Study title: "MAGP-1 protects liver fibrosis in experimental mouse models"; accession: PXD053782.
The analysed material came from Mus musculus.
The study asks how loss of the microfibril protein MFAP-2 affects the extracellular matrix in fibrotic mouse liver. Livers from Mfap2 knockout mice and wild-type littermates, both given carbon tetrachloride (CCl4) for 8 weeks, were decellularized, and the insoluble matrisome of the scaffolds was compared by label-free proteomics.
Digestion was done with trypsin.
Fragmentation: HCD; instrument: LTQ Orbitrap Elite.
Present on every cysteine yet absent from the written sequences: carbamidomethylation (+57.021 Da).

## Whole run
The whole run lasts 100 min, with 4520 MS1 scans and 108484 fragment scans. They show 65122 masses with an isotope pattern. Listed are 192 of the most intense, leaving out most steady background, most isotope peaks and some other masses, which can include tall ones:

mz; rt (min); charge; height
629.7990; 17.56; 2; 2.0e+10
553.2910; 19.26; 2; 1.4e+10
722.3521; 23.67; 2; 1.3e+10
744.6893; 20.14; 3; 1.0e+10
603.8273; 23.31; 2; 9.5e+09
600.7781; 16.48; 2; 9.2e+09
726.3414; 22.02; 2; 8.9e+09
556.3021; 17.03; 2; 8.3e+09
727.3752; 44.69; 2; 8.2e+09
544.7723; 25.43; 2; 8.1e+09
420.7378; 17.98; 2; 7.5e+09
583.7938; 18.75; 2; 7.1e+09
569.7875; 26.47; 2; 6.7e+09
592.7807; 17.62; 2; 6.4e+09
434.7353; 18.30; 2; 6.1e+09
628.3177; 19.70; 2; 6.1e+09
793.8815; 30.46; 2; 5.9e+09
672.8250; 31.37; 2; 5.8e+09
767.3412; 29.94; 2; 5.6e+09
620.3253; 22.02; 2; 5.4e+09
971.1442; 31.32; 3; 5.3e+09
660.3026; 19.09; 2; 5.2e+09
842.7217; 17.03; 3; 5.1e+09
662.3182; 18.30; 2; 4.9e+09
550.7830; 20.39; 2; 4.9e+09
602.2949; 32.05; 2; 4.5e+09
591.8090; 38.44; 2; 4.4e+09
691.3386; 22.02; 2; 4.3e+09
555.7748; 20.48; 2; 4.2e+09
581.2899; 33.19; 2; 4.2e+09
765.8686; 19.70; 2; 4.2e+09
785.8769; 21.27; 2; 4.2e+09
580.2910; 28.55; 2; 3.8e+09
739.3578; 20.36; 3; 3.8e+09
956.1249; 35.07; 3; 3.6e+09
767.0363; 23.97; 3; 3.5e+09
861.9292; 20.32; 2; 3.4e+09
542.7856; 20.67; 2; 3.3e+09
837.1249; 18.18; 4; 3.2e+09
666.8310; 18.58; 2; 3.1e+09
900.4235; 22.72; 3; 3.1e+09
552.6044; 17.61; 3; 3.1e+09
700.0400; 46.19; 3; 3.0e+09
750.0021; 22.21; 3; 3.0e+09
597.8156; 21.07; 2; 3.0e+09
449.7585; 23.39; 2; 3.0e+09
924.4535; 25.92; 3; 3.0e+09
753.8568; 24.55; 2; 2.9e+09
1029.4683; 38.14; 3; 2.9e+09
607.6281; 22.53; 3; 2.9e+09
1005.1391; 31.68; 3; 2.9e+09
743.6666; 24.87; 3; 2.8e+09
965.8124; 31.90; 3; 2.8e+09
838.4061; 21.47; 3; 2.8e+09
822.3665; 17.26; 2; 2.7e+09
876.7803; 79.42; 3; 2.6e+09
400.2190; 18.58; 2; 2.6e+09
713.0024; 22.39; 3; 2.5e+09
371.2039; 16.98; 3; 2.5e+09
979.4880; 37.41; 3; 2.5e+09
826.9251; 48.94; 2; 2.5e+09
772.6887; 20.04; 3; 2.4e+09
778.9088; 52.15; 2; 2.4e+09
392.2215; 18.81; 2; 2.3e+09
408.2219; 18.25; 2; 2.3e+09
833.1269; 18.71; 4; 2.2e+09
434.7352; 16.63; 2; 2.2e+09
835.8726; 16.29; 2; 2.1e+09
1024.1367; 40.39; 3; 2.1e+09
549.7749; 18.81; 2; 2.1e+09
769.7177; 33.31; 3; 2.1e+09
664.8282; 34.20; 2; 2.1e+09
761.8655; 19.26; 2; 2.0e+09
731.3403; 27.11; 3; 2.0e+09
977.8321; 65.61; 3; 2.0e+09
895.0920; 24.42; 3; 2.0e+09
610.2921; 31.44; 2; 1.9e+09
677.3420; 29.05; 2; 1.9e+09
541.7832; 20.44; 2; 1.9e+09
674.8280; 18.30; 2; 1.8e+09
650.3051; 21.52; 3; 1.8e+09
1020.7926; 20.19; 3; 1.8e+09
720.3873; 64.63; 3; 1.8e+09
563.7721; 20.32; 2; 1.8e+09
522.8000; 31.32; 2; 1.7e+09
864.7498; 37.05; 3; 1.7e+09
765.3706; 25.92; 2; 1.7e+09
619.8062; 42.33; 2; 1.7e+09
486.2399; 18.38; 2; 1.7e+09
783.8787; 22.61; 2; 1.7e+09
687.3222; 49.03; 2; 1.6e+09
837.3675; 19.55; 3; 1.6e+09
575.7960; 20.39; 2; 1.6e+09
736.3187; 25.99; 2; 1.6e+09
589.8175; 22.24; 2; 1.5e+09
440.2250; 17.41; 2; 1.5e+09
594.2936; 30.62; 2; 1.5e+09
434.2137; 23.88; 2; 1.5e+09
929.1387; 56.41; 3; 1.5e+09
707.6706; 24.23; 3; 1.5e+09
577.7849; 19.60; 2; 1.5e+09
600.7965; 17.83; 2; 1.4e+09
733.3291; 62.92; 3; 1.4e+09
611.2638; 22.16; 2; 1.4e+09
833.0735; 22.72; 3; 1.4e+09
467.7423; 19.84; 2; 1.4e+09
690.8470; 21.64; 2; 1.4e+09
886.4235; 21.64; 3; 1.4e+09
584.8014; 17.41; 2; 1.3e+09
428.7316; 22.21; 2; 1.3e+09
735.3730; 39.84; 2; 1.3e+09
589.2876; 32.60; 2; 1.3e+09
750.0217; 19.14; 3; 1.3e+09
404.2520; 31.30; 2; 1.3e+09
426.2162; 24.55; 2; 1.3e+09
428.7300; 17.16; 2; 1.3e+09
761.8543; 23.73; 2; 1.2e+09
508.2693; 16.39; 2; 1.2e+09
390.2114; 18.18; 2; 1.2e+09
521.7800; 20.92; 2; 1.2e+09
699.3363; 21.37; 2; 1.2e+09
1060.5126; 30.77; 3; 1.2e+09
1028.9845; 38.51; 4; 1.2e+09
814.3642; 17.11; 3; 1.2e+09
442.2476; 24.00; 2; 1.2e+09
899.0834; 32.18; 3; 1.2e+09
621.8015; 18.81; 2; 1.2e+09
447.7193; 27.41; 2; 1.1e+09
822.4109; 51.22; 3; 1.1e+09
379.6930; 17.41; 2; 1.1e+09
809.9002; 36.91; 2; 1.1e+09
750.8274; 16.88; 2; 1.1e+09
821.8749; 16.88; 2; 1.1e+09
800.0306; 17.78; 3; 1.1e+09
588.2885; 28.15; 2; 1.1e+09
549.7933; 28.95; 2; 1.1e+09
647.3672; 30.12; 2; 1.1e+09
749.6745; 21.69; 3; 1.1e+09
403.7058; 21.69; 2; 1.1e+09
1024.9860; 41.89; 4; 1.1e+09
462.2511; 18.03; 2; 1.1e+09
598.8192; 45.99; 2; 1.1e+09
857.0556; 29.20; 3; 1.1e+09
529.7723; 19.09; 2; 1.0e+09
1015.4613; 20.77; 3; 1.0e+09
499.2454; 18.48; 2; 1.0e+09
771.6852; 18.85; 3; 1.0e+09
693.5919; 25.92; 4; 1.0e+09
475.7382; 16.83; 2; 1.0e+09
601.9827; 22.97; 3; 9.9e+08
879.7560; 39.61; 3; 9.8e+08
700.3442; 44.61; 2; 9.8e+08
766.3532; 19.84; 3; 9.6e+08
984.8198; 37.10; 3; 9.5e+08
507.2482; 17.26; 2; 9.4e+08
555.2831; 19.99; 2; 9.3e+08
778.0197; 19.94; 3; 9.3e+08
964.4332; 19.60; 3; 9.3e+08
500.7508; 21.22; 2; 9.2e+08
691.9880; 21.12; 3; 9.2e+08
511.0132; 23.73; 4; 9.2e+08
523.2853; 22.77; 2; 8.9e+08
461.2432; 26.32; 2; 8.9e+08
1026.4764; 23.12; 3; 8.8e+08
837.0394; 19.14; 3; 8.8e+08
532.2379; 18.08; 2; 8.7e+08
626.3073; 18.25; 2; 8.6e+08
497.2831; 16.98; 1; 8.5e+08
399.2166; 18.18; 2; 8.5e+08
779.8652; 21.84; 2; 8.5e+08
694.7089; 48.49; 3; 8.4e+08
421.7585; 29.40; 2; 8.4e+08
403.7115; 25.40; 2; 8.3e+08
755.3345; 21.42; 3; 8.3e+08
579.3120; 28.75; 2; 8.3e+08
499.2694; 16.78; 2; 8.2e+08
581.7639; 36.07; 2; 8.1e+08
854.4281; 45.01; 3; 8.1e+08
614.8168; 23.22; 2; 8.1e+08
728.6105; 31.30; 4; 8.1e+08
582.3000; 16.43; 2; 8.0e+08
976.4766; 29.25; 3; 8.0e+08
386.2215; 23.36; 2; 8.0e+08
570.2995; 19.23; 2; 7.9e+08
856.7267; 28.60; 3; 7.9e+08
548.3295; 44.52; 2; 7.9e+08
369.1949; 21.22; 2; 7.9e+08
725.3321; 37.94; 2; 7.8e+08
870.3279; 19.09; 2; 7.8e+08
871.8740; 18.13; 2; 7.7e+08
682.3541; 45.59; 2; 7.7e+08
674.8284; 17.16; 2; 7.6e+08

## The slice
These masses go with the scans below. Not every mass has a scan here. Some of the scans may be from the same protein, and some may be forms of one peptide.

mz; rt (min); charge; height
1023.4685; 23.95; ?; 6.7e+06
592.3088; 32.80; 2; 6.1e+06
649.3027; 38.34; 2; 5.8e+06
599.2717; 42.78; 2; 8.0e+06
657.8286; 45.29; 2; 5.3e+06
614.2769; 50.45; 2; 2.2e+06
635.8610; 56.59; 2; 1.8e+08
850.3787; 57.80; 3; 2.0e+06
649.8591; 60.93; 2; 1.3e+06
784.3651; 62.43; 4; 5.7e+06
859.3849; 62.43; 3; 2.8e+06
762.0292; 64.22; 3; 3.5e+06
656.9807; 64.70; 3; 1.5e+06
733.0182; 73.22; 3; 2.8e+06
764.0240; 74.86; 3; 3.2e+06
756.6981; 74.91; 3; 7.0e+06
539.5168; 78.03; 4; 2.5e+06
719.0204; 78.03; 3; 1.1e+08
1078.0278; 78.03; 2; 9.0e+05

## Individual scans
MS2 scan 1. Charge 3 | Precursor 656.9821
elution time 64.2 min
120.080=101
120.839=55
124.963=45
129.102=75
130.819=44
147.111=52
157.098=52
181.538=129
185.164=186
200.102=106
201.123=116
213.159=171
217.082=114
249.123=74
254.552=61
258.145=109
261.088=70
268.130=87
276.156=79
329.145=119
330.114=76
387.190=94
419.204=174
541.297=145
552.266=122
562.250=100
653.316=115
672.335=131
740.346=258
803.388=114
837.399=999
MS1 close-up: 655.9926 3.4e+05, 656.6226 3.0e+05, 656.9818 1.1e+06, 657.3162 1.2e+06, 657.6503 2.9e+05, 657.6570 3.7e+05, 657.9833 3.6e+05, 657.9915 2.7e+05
What each peak is:
- 147.111: y1+
- 276.156: y2+
- 552.266: y4+
- 653.316: y5+
- 740.346: y6+
- 837.399: y7+
- 419.204: y7++
- 213.159: b2+
- 541.297: b5+
- 672.335: b6+
- 803.388: b7+
- 129.102: y1-H2O+
- 258.145: y2-H2O+
- 387.190: y3-H2O+
- 185.164: a2+
- 200.102: int. AQ
- 217.082: int. TD
- 249.123: int. TF
- 329.145: int. AQE
- 562.250: int. PSTFE
- 120.080: F immonium
Peptide: IVAQEMMTDLPSTFEEK
Confidence: 0.99

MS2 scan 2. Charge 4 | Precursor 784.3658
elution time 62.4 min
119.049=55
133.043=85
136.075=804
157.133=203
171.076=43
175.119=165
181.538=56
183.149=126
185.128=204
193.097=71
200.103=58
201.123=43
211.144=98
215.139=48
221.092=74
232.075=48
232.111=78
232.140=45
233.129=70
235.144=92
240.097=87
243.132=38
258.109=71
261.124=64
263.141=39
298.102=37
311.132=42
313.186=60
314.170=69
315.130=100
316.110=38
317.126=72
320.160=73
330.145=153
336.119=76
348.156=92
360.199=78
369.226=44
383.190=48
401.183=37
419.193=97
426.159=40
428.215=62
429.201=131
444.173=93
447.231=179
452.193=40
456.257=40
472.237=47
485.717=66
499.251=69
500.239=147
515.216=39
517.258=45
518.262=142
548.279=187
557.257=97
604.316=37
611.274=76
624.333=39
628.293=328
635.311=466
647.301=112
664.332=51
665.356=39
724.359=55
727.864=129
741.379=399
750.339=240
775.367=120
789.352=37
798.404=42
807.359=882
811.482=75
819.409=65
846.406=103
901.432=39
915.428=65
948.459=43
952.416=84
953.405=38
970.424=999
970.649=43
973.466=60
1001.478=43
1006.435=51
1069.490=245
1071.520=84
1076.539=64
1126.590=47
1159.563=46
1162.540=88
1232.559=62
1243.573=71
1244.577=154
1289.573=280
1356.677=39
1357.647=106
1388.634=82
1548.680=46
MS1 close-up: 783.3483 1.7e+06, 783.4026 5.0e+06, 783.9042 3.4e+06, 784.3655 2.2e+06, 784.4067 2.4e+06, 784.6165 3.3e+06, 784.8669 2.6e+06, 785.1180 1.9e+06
What each peak is:
- 175.119: y1+
- 360.199: y3+
- 447.231: y4+
- 548.279: y5+
- 635.311: y6+
- 750.339: y7+
- 807.359: y8+
- 970.424: y9+
- 485.717: y9++
- 1069.490: y10+
- 1232.559: y11+
- 1289.573: y12+
- 1388.634: y13+
- 1548.680: y14+
- 185.128: b2+
- 314.170: b3+
- 429.201: b4+
- 500.239: b5+
- 628.293: b6+
- 741.379: b7+
- 1159.563: b11+
- 789.352: y8-H2O+
- 952.416: y9-H2O+
- 953.405: y9-NH3+
- 157.133: a2+
- 472.237: a5+
- 183.149: int. IP-CO
- 193.097: int. GY-CO
- 200.103: int. AQ
- 211.144: int. IP
- 215.139: int. LE-CO
- 221.092: int. GY
- 232.075: int. AC
- 233.129: int. PY-CO
- 235.144: int. YV-CO
- 240.097: int. EQ-H2O
- 243.132: int. LE
- 258.109: int. EQ
- 261.124: int. PY
- 263.141: int. YV
- 313.186: int. AQI
- 315.130: int. DAQ
- 317.126: int. CVG
- 320.160: int. VGY
- 330.145: int. PYS-H2O
- 336.119: int. YGD
- 348.156: int. PYS
- 419.193: int. PYSA
- 428.215: int. DAQI
- 444.173: int. EDAQ
- 518.262: int. PYSAV
- 647.301: int. PYSAVE
- 133.043: C(cam) immonium
- 136.075: Y immonium
Peptide: ALEDAQIPYSAVEQACVGYVYGDSTSGQR
Confidence: 0.99

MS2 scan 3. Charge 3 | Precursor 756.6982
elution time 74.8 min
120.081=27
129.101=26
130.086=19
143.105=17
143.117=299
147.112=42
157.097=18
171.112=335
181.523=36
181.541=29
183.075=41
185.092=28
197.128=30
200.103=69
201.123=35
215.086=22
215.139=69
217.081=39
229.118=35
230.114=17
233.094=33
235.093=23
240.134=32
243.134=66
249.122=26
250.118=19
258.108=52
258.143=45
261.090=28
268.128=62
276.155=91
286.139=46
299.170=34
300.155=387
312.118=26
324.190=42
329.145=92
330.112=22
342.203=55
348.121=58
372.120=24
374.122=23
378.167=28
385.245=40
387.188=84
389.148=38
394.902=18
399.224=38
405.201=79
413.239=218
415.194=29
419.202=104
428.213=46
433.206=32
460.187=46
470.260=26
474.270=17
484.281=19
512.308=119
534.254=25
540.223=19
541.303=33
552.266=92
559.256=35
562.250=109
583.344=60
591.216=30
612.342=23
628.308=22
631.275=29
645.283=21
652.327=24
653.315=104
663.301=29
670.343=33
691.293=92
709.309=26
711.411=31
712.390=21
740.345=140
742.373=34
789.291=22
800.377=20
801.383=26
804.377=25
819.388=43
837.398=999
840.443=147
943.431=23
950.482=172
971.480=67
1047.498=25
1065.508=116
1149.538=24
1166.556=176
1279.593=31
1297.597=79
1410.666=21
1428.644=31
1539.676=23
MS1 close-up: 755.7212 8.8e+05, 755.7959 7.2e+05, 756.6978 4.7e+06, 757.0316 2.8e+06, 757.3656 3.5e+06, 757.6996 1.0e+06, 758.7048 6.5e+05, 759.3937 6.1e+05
Compared with scan 1, the neutral mass is about 299.15 Da heavier. Shared peaks include scan 1's y1+, y2+, y4+, y5+, y6+, y7+ and y7++. Shifted by that mass: that scan's b2+ to 512.308 (b5+ here), b5+ to 840.443 (b8+ here), b6+ to 971.480 (b9+ here).
What each peak is:
- 147.112: y1+
- 276.155: y2+
- 405.201: y3+
- 552.266: y4+
- 653.315: y5+
- 740.345: y6+
- 837.398: y7+
- 419.202: y7++
- 950.482: y8+
- 1065.508: y9+
- 1166.556: y10+
- 1297.597: y11+
- 1428.644: y12+
- 171.112: b2+
- 300.155: b3+
- 413.239: b4+
- 512.308: b5+
- 583.344: b6+
- 840.443: b8+
- 971.480: b9+
- 129.101: y1-H2O+
- 130.086: y1-NH3+
- 258.143: y2-H2O+
- 387.188: y3-H2O+
- 534.254: y4-H2O+
- 819.388: y7-H2O+
- 1047.498: y9-H2O+
- 1149.538: y10-NH3+
- 1279.593: y11-H2O+
- 1539.676: y13-H2O+
- 143.117: a2+
- 385.245: a4+
- 157.097: int. PS-CO
- 185.092: int. PS
- 200.103: int. AQ
- 201.123: int. VE-CO
- 215.086: int. MT-H2O
- 215.139: int. EI-CO
- 217.081: int. TD
- 229.118: int. VE
- 230.114: int. QE-CO
- 233.094: int. MT
- 243.134: int. EI
- 249.122: int. TF
- 258.108: int. QE
- 261.090: int. EM
- 268.128: int. PST-H2O
- 286.139: int. PST
- 299.170: int. VAQ
- 324.190: int. VEI-H2O
- 329.145: int. AQE
- 330.112: int. MTD-H2O
- 342.203: int. VEI
- 348.121: int. MTD
- 378.167: int. TFE
- 389.148: int. QEM
- 399.224: int. LPST
- 428.213: int. VAQE
- 433.206: int. PSTF
- 460.187: int. AQEM
- 562.250: int. PSTFE
- 691.293: int. PSTFEE
- 120.081: F immonium
Peptide: AVEIVAQEMMTDLPSTFEEK
Confidence: 0.99

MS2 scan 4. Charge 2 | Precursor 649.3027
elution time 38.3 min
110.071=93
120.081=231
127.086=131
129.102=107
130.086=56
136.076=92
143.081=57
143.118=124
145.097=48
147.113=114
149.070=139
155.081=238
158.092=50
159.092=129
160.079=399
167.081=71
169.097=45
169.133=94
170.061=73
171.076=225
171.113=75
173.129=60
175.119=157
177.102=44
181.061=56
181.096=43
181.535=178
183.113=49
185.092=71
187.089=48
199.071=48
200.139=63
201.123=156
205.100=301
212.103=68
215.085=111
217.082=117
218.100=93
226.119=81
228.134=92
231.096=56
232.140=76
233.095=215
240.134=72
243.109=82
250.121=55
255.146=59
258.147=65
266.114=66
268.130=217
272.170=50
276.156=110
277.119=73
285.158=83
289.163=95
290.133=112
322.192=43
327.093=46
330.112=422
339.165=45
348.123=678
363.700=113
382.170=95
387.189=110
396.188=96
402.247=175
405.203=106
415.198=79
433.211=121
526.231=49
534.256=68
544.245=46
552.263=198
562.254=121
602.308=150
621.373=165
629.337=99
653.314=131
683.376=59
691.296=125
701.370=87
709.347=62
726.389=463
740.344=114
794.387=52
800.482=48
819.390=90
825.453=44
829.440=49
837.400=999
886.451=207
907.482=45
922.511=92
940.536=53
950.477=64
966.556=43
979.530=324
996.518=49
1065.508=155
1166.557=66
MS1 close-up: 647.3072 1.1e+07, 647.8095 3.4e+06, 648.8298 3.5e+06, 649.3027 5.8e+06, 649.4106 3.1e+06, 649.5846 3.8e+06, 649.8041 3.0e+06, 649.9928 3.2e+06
Compared with scan 1, this peptide measures about 671.33 Da lighter. Shared peaks include that scan's y1+, y2+, y4+, y5+, y6+ and y7+.
What each peak is:
- 147.113: y1+
- 276.156: y2+
- 405.203: y3+
- 552.263: y4+
- 653.314: y5+
- 740.344: y6+
- 837.400: y7+
- 950.477: y8+
- 1065.508: y9+
- 1166.557: y10+
- 233.095: b2+
- 348.123: b3+
- 129.102: y1-H2O+
- 130.086: y1-NH3+
- 258.147: y2-H2O+
- 387.189: y3-H2O+
- 534.256: y4-H2O+
- 819.390: y7-H2O+
- 215.085: b2-H2O+
- 330.112: b3-H2O+
- 205.100: a2+
- 433.211: int. PSTF
- 562.254: int. PSTFE
- 691.296: int. PSTFEE
- 120.081: F immonium
Peptide: MTDLPSTFEEK
Confidence: 0.99

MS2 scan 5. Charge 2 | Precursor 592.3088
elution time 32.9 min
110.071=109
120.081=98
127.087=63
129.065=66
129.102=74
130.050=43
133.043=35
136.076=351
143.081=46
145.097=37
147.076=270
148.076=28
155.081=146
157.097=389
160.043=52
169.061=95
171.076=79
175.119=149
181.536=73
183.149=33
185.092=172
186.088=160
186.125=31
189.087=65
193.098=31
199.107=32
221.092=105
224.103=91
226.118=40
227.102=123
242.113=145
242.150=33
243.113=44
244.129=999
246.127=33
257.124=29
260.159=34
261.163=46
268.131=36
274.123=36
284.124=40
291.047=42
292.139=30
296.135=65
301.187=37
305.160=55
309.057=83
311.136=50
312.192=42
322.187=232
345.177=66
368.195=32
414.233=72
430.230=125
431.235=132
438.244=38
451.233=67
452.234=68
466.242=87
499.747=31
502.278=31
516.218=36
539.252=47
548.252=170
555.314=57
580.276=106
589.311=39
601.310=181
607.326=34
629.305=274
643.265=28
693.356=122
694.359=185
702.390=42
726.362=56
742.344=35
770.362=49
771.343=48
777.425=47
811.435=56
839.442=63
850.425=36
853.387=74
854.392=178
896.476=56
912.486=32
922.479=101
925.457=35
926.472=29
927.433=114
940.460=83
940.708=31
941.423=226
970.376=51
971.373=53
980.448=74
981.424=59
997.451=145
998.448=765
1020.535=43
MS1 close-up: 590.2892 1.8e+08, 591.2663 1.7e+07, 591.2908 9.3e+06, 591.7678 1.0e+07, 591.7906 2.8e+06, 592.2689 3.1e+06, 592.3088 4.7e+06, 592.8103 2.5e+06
What each peak is:
- 147.076: y1+
- 244.129: y2+
- 345.177: y3+
- 555.314: y5+
- 221.092: b2+
- 629.305: b6+
- 726.362: b7+
- 839.442: b8+
- 129.065: y1-H2O+
- 130.050: y1-NH3+
- 226.118: y2-H2O+
- 227.102: y2-NH3+
- 922.479: b9-H2O+
- 193.098: a2+
- 601.310: a6+
- 296.135: int. SAH
- 312.192: int. PIT
- 110.071: H immonium
- 136.076: Y immonium
Peptide: YGLSAHPITPQ
Confidence: 0.99

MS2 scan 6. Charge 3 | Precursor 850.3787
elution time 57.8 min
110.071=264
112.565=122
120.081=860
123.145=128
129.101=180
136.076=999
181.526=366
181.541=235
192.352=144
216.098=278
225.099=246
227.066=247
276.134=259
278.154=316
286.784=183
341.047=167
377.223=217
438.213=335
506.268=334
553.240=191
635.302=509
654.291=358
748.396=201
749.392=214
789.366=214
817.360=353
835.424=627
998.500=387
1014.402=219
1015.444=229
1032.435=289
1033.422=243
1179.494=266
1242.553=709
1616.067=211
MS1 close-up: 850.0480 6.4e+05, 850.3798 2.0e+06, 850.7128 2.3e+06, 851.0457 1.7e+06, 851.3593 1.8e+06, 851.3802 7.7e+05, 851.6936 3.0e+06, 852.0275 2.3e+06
What each peak is:
- 278.154: y2+
- 377.223: y3+
- 506.268: y4+
- 635.302: y5+
- 748.396: y6+
- 835.424: y7+
- 998.500: y8+
- 1242.553: y10+
- 225.099: b2+
- 438.213: b4+
- 553.240: b5+
- 654.291: b6+
- 817.360: b7+
- 1032.435: b9+
- 1179.494: b10+
- 216.098: int. SQ
- 276.134: int. QF
- 110.071: H immonium
- 120.081: F immonium
- 136.076: Y immonium
Peptide: HSVNN(+0.98)TYSQFQDEYSLEEVMK
Confidence: 0.85
Close rivals: HSVN(+0.98)NTYSQFQDEYSLEEVMK 0.15

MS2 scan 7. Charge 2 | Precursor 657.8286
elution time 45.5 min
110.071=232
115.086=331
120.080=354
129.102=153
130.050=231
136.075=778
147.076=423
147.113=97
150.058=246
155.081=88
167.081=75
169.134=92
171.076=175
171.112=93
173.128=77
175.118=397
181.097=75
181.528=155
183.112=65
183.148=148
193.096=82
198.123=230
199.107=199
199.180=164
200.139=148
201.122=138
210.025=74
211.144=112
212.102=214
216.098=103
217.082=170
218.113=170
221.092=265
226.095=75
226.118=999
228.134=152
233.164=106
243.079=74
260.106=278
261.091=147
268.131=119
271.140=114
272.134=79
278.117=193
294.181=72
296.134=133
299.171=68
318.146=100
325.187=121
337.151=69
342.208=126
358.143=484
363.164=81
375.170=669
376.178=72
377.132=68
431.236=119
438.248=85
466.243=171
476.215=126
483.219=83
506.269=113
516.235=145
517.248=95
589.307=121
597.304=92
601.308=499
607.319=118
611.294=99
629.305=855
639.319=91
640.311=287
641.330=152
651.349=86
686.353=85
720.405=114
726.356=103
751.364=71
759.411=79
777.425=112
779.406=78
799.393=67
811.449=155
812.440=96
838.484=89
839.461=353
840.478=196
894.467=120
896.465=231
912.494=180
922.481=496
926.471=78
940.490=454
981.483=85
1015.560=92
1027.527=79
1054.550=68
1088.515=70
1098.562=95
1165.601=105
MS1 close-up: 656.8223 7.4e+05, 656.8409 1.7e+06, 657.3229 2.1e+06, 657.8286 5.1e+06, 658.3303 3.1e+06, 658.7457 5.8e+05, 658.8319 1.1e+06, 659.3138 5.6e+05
Against scan 5, this peptide measures about 131.04 Da heavier. The peaks in common include scan 5's b2+, b6+ and b7+. Moved by the same mass: that scan's y1+ to 278.117 (y2+ here), y2+ to 375.170 (y3+ here), y3+ to 476.215 (y4+ here), y5+ to 686.353 (y6+ here).
What each peak is:
- 150.058: y1+
- 278.117: y2+
- 375.170: y3+
- 476.215: y4+
- 589.307: y5+
- 686.353: y6+
- 981.483: y9+
- 221.092: b2+
- 629.305: b6+
- 726.356: b7+
- 940.490: b9+
- 1165.601: b11+
- 260.106: y2-H2O+
- 261.091: y2-NH3+
- 358.143: y3-NH3+
- 611.294: b6-H2O+
- 922.481: b9-H2O+
- 193.096: a2+
- 601.308: a6+
- 912.494: a9+
- 296.134: int. SAH
- 110.071: H immonium
- 136.075: Y immonium
Peptide: YGLSAHPITPQM
Confidence: 0.99

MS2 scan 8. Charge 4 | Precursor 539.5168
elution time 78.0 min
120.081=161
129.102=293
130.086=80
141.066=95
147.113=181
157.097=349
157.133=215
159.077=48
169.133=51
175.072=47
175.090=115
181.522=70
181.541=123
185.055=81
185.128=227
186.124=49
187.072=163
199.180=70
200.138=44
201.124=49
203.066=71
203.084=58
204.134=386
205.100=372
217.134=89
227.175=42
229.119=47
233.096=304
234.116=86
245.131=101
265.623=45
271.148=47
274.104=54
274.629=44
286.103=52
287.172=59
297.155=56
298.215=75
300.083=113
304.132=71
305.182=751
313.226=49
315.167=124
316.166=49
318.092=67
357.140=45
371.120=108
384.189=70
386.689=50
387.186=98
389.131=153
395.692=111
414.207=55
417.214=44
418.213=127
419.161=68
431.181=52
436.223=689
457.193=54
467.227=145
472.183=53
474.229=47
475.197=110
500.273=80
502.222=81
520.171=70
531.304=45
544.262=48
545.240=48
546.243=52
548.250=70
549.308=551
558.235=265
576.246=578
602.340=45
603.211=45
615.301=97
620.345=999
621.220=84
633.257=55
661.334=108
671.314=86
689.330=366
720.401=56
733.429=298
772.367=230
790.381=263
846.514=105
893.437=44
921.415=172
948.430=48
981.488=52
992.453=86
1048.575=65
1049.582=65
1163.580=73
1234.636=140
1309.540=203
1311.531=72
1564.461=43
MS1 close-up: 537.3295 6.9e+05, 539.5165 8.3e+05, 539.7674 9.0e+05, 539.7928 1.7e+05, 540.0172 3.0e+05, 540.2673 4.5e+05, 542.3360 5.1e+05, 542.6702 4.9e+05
What each peak is:
- 147.113: y1+
- 204.134: y2+
- 305.182: y3+
- 436.223: y4+
- 549.308: y5+
- 620.345: y6+
- 733.429: y7+
- 846.514: y8+
- 1048.575: y10+
- 1234.636: y12+
- 200.138: b2+
- 315.167: b3+
- 475.197: b4+
- 576.246: b5+
- 689.330: b6+
- 790.381: b7+
- 395.692: b7++
- 921.415: b8+
- 992.453: b9+
- 1309.540: b12+
- 129.102: y1-H2O+
- 130.086: y1-NH3+
- 186.124: y2-H2O+
- 418.213: y4-H2O+
- 602.340: y6-H2O+
- 297.155: b3-H2O+
- 457.193: b4-H2O+
- 558.235: b5-H2O+
- 671.314: b6-H2O+
- 772.367: b7-H2O+
- 386.689: b7-H2O++
- 545.240: b10-H2O++
- 287.172: a3+
- 548.250: a5+
- 661.334: a6+
- 141.066: int. TG-H2O
- 157.133: int. LA-CO
- 159.077: int. TG
- 175.072: int. DS-CO
- 175.090: int. MA-CO
- 185.055: int. DS-H2O
- 185.128: int. LA
- 187.072: int. AD
- 199.180: int. LL-CO
- 201.124: int. DL-CO
- 203.066: int. DS
- 203.084: int. MA
- 205.100: int. TM-CO
- 227.175: int. LL
- 229.119: int. DL
- 233.096: int. TM
- 245.131: int. LM
- 274.104: int. ADS
- 298.215: int. LLA
- 300.083: int. DSD-H2O
- 304.132: int. TMA
- 318.092: int. DSD
- 389.131: int. ADSD
- 417.214: int. ITMA
- 419.161: int. TMAD
- 1049.582: y10+ isotope
Peptide: KADCTITMADSDLLALMTGK
Confidence: 0.99

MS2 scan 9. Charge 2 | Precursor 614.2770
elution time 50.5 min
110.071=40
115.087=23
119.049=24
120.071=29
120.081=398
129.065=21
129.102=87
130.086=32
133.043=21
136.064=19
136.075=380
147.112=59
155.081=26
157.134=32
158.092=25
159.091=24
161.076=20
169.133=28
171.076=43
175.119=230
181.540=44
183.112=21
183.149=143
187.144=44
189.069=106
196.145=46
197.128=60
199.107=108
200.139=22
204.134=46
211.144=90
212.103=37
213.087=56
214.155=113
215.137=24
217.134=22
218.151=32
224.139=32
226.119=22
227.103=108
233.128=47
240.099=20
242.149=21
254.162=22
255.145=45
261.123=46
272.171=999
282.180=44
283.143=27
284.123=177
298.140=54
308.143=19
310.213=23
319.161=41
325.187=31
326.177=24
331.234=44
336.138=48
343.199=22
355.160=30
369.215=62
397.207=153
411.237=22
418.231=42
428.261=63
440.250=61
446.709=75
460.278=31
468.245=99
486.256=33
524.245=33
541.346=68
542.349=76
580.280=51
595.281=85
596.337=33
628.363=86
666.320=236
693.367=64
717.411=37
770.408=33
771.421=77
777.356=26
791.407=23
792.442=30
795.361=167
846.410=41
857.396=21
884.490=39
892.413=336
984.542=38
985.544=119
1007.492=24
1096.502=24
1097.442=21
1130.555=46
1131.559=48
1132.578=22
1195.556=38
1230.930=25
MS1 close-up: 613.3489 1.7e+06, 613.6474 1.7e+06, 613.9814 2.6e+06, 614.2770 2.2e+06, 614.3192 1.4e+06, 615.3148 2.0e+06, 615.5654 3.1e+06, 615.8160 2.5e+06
What each peak is:
- 175.119: y1+
- 524.245: y4+
- 595.281: y5+
- 666.320: y6+
- 795.361: y7+
- 892.413: y8+
- 446.709: y8++
- 1096.502: y10+
- 189.069: b2+
- 336.138: b3+
- 158.092: y1-NH3+
- 777.356: y7-H2O+
- 161.076: a2+
- 308.143: a3+
- 298.140: int. PEA
- 120.081: F immonium
Peptide: MGFPEAAS(+27.99)SFR
Confidence: 0.45
Close rivals: MGFPEAASS(+27.99)FR 0.45

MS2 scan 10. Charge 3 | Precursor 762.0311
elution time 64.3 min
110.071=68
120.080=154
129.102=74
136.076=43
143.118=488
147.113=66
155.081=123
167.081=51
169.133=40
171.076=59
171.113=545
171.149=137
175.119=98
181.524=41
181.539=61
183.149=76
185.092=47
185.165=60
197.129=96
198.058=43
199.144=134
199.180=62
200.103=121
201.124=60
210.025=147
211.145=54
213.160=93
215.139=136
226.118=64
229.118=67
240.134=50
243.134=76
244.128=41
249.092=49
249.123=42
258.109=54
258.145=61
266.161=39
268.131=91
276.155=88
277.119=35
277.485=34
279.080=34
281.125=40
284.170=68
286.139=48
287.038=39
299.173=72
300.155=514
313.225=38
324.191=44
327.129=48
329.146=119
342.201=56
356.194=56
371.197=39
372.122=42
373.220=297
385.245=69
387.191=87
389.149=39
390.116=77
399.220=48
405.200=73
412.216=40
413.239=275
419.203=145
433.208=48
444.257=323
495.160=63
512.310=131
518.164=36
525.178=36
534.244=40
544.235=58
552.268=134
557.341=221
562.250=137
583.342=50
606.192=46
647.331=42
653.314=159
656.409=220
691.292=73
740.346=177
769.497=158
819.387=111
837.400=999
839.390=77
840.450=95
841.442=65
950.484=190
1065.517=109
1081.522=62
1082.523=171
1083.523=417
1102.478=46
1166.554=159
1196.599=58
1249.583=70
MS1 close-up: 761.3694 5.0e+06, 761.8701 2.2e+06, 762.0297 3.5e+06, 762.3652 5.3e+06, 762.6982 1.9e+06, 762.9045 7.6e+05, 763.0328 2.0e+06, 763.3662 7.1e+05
Against scan 3, this peptide measures about 16.00 Da heavier. Shared peaks include scan 3's y4+, y5+, y6+, y7+, y7++, y8+, y9+ and y10+.
What each peak is:
- 147.113: y1+
- 276.155: y2+
- 405.200: y3+
- 552.268: y4+
- 653.314: y5+
- 740.346: y6+
- 837.400: y7+
- 419.203: y7++
- 950.484: y8+
- 1065.517: y9+
- 1166.554: y10+
- 171.113: b2+
- 300.155: b3+
- 413.239: b4+
- 512.310: b5+
- 583.342: b6+
- 840.450: b8+
- 129.102: y1-H2O+
- 258.145: y2-H2O+
- 387.191: y3-H2O+
- 819.387: y7-H2O+
- 143.118: a2+
- 385.245: a4+
- 167.081: int. PS-H2O
- 183.149: int. LP-CO
- 185.092: int. PS
- 185.165: int. IV-CO
- 200.103: int. AQ
- 201.124: int. VE-CO
- 211.145: int. LP
- 213.160: int. IV
- 215.139: int. EI-CO
- 229.118: int. VE
- 243.134: int. EI
- 249.092: int. M(+15.99)T
- 249.123: int. TF
- 258.109: int. QE
- 268.131: int. PST-H2O
- 277.119: int. FE
- 286.139: int. PST
- 299.173: int. VAQ
- 324.191: int. VEI-H2O
- 329.146: int. AQE
- 342.201: int. VEI
- 389.149: int. QEM
- 433.208: int. PSTF
- 495.160: int. MM(+15.99)TD
- 562.250: int. PSTFE
- 691.292: int. PSTFEE
- 120.080: F immonium
Peptide: AVEIVAQEMM(+15.99)TDLPSTFEEK
Confidence: 0.55
Close rivals: AVEIVAQEM(+15.99)MTDLPSTFEEK 0.40

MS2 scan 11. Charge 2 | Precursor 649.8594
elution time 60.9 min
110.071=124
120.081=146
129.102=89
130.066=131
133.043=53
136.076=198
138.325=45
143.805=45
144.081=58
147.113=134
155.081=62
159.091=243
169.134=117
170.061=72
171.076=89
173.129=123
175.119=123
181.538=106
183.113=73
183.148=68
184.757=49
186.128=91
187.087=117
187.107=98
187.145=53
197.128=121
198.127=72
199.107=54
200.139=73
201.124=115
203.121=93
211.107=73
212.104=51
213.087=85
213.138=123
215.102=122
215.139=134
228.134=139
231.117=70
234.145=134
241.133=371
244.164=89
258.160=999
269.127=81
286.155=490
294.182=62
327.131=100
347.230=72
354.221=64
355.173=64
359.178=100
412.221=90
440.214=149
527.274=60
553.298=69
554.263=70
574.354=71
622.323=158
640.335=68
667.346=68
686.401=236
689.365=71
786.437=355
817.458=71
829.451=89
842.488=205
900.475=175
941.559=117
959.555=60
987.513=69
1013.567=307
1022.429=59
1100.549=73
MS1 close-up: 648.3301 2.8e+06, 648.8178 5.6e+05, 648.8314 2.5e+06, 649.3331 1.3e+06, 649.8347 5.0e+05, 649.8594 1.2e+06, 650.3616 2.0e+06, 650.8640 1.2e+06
What each peak is:
- 147.113: y1+
- 234.145: y2+
- 347.230: y3+
- 574.354: y6+
- 786.437: y8+
- 900.475: y9+
- 1013.567: y10+
- 286.155: b2+
- 129.102: y1-H2O+
- 258.160: a2+
- 228.134: int. GGL
- 327.131: int. NPS(+27.99)
- 440.214: int. INPS(+27.99)
- 553.298: int. PS(+27.99)GGLI
- 159.091: W immonium
Peptide: WVINPS(+27.99)GGLISK
Confidence: 0.85

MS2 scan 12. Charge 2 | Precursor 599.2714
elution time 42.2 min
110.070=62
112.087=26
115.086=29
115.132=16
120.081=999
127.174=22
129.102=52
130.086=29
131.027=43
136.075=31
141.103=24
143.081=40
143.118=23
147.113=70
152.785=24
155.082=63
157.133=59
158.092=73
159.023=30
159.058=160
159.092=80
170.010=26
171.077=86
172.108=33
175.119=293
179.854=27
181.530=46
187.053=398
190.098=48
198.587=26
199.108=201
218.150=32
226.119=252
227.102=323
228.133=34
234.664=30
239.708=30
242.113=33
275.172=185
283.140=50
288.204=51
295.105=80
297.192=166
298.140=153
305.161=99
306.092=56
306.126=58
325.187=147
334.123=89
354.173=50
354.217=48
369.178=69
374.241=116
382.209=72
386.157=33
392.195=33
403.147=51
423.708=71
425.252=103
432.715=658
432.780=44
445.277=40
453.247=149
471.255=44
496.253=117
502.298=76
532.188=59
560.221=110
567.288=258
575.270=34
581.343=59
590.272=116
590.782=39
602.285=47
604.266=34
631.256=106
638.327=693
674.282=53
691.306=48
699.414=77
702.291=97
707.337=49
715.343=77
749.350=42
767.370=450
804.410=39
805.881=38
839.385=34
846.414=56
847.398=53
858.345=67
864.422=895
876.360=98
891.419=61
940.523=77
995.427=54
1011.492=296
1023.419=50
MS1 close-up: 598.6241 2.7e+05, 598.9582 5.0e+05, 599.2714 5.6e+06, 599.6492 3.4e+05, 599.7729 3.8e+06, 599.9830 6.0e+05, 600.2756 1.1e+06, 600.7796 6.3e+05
What each peak is: -
Peptide: unassigned

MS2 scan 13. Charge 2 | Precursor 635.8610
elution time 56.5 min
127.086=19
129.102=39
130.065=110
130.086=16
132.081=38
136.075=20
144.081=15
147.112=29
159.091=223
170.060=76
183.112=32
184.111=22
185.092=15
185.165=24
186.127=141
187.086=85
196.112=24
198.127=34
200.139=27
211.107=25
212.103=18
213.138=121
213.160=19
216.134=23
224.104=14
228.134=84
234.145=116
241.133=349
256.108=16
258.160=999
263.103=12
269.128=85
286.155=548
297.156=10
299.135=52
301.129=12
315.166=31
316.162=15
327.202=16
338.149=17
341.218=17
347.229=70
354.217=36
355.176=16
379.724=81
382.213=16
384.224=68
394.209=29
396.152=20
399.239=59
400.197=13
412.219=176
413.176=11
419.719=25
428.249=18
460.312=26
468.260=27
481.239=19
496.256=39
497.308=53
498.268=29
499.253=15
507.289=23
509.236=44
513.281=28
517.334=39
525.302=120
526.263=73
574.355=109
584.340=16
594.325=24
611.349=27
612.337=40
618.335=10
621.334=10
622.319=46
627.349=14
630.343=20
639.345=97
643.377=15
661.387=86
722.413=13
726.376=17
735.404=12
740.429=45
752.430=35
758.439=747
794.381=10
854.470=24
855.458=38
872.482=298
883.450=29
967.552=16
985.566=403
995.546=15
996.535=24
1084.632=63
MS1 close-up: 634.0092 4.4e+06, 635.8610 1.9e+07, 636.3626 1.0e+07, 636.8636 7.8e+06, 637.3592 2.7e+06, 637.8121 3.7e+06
Against scan 11, this peptide measures about 28.00 Da lighter. Recurring here: scan 11's b2+, y1+, y2+, y3+ and y6+. Moved by the same mass: that scan's y8+ to 758.439, y9+ to 872.482, y10+ to 985.566.
What each peak is:
- 147.112: y1+
- 234.145: y2+
- 347.229: y3+
- 460.312: y4+
- 517.334: y5+
- 574.355: y6+
- 661.387: y7+
- 758.439: y8+
- 379.724: y8++
- 872.482: y9+
- 985.566: y10+
- 1084.632: y11+
- 286.155: b2+
- 399.239: b3+
- 513.281: b4+
- 129.102: y1-H2O+
- 130.086: y1-NH3+
- 216.134: y2-H2O+
- 643.377: y7-H2O+
- 740.429: y8-H2O+
- 854.470: y9-H2O+
- 855.458: y9-NH3+
- 967.552: y10-H2O+
- 496.256: b4-NH3+
- 794.381: b8-NH3+
- 258.160: a2+
- 627.349: prec-NH3++
- 185.092: int. PS
- 185.165: int. VI-CO
- 200.139: int. IN-CO
- 212.103: int. NP
- 213.160: int. VI
- 228.134: int. IN
- 299.135: int. NPS
- 315.166: int. SGGL
- 327.202: int. VIN
- 341.218: int. GGLI
- 412.219: int. INPS
- 525.302: int. PSGGLI
- 159.091: W immonium
Peptide: WVINPSGGLISK
Confidence: 0.99

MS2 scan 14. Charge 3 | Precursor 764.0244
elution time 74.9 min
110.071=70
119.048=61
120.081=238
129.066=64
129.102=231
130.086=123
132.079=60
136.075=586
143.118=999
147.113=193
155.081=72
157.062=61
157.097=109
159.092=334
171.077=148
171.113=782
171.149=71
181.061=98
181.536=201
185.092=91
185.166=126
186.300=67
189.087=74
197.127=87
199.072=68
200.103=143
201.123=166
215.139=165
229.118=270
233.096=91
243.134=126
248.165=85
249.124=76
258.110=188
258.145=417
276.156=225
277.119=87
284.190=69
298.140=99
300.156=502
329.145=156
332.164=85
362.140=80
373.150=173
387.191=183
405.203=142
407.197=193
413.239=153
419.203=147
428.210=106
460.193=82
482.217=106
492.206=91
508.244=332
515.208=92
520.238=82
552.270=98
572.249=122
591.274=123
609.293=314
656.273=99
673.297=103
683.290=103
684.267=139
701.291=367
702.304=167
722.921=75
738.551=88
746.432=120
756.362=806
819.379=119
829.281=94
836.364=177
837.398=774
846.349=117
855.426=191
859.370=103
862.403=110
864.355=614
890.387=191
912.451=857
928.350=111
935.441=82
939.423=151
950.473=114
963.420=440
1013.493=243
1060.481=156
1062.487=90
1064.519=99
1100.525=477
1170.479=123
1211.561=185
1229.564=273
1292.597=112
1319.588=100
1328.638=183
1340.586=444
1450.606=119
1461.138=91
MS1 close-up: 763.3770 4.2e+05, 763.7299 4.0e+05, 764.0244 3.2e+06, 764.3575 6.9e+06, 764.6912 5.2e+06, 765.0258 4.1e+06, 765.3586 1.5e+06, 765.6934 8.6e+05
Compared with scan 3, the neutral mass is about 21.98 Da heavier. Shared peaks include that scan's b4+, y1+, y2+, y3+, y4+, y7+, y7++ and y8+. Moved by the same mass: that scan's y11+ to 1319.588, y12+ to 1450.606.
What each peak is:
- 147.113: y1+
- 276.156: y2+
- 405.203: y3+
- 552.270: y4+
- 837.398: y7+
- 419.203: y7++
- 950.473: y8+
- 1319.588: y11+
- 1450.606: y12+
- 939.423: y16++
- 1060.481: y18++
- 171.113: b2+
- 300.156: b3+
- 413.239: b4+
- 1340.586: b12+
- 129.102: y1-H2O+
- 130.086: y1-NH3+
- 258.145: y2-H2O+
- 387.191: y3-H2O+
- 819.379: y7-H2O+
- 143.118: a2+
- 329.145: int. AQE
- 120.081: F immonium
Peptide: AVEIVAQEMMTDLPSTFEEK plus a sodium ion in place of a proton (+21.982 Da), site not determined
Confidence: 0.90

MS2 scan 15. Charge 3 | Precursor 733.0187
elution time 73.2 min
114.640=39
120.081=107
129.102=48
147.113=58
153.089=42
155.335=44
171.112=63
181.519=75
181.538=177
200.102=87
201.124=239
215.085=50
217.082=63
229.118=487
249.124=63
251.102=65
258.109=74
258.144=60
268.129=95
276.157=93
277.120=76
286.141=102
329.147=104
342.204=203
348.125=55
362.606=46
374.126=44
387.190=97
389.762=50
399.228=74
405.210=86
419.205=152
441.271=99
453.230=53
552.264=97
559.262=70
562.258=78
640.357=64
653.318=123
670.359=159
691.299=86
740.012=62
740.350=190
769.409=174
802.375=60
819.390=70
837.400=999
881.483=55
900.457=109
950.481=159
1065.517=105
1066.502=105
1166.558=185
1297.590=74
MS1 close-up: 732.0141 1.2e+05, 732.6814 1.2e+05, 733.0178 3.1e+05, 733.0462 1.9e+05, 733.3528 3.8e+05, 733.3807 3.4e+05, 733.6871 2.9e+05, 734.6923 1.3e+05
Relative to scan 3, the neutral mass is about 71.04 Da lighter. The peaks in common include scan 3's y5+, y6+, y7+, y7++, y8+, y9+, y10+ and y11+. Moved by the same mass: scan 3's b3+ to 229.118 (b2+ here), b4+ to 342.204 (b3+ here), b5+ to 441.271 (b4+ here), b8+ to 769.409 (b7+ here), b9+ to 900.457 (b8+ here).
What each peak is:
- 147.113: y1+
- 276.157: y2+
- 552.264: y4+
- 653.318: y5+
- 740.350: y6+
- 837.400: y7+
- 419.205: y7++
- 950.481: y8+
- 1065.517: y9+
- 1166.558: y10+
- 1297.590: y11+
- 229.118: b2+
- 342.204: b3+
- 441.271: b4+
- 640.357: b6+
- 769.409: b7+
- 900.457: b8+
- 129.102: y1-H2O+
- 258.144: y2-H2O+
- 387.190: y3-H2O+
- 268.129: y4-NH3++
- 819.390: y7-H2O+
- 201.124: a2+
- 171.112: int. VA
- 200.102: int. AQ
- 217.082: int. TD
- 249.124: int. TF
- 258.109: int. QE
- 277.120: int. FE
- 286.141: int. PST
- 329.147: int. AQE
- 348.125: int. MTD
- 691.299: int. PSTFEE
- 120.081: F immonium
Peptide: VEIVAQEMMTDLPSTFEEK
Confidence: 0.99

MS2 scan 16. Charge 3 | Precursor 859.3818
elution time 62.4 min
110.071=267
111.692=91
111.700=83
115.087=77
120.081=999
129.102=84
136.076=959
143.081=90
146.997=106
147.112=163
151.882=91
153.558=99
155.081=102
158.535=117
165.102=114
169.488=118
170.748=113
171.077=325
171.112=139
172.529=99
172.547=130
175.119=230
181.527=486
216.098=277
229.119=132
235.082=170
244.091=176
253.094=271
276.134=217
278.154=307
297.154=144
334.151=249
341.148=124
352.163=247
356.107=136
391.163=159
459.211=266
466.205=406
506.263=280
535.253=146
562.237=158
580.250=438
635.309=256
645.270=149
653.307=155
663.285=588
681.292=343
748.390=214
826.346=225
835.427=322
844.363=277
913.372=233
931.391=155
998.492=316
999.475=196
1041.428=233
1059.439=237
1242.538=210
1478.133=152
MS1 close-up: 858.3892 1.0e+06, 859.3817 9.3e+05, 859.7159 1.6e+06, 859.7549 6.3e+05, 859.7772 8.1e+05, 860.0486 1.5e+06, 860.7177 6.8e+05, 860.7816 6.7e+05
Against scan 6, this peptide measures about 27.01 Da heavier. Shared peaks include that scan's y2+, y4+, y5+, y6+, y7+, y8+ and y10+. Shifted by that mass: scan 6's b5+ to 580.250, b6+ to 681.292, b7+ to 844.363, b9+ to 1059.439.
What each peak is:
- 147.112: y1+
- 278.154: y2+
- 506.263: y4+
- 635.309: y5+
- 748.390: y6+
- 835.427: y7+
- 998.492: y8+
- 1242.538: y10+
- 253.094: b2+
- 352.163: b3+
- 466.205: b4+
- 580.250: b5+
- 681.292: b6+
- 341.148: b6++
- 844.363: b7+
- 931.391: b8+
- 1059.439: b9+
- 129.102: y1-H2O+
- 235.082: b2-H2O+
- 334.151: b3-H2O+
- 562.237: b5-H2O+
- 663.285: b6-H2O+
- 826.346: b7-H2O+
- 913.372: b8-H2O+
- 1041.428: b9-H2O+
- 216.098: int. NT
- 229.119: int. EV
- 244.091: int. QD
- 276.134: int. QF
- 391.163: int. FQD
- 459.211: int. SLEE
- 110.071: H immonium
- 120.081: F immonium
- 136.076: Y immonium
Peptide: (+27.99)-HSVNNTYSQFQDEYSLEEVMK
Confidence: 0.85

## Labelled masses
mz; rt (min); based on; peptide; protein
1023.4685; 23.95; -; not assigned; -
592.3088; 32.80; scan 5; YGLSAHPITPQ; Scp2
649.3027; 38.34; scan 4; MTDLPSTFEEK; Scp2
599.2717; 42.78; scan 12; not assigned; -
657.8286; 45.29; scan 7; YGLSAHPITPQM; Scp2
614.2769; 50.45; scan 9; MGFPEAAS(+27.99)SFR (site uncertain); Scp2
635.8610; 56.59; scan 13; WVINPSGGLISK; Scp2
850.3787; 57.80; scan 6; HSVNN(+0.98)TYSQFQDEYSLEEVMK (site uncertain); Scp2
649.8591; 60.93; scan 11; WVINPS(+27.99)GGLISK; Scp2
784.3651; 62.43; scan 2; ALEDAQIPYSAVEQACVGYVYGDSTSGQR; Scp2
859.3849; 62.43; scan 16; (+27.99)-HSVNNTYSQFQDEYSLEEVMK; Scp2
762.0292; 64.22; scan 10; AVEIVAQEMM(+15.99)TDLPSTFEEK (site uncertain); Scp2
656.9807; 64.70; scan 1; IVAQEMMTDLPSTFEEK; Scp2
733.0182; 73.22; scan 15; VEIVAQEMMTDLPSTFEEK; Scp2
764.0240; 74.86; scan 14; AVEIVAQEMMTDLPSTFEEK plus a sodium ion in place of a proton (+21.982 Da), site not determined; Scp2
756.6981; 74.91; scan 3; AVEIVAQEMMTDLPSTFEEK; Scp2
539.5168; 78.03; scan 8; KADCTITMADSDLLALMTGK; Scp2
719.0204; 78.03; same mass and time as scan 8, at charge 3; KADCTITMADSDLLALMTGK; Scp2
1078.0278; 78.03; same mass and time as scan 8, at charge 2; KADCTITMADSDLLALMTGK; Scp2

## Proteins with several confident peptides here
- Scans 1, 2, 3, 4, 5, 6, 7, 8, 9, 10, 11, 13, 14, 15 and 16: 11 peptides of Sterol carrier protein 2 (Scp2, P32020). These scans cover residues 46-74, 151-162, 191-211, 251-270, 342-353, 405-415 and 492-511 of its 547 residues.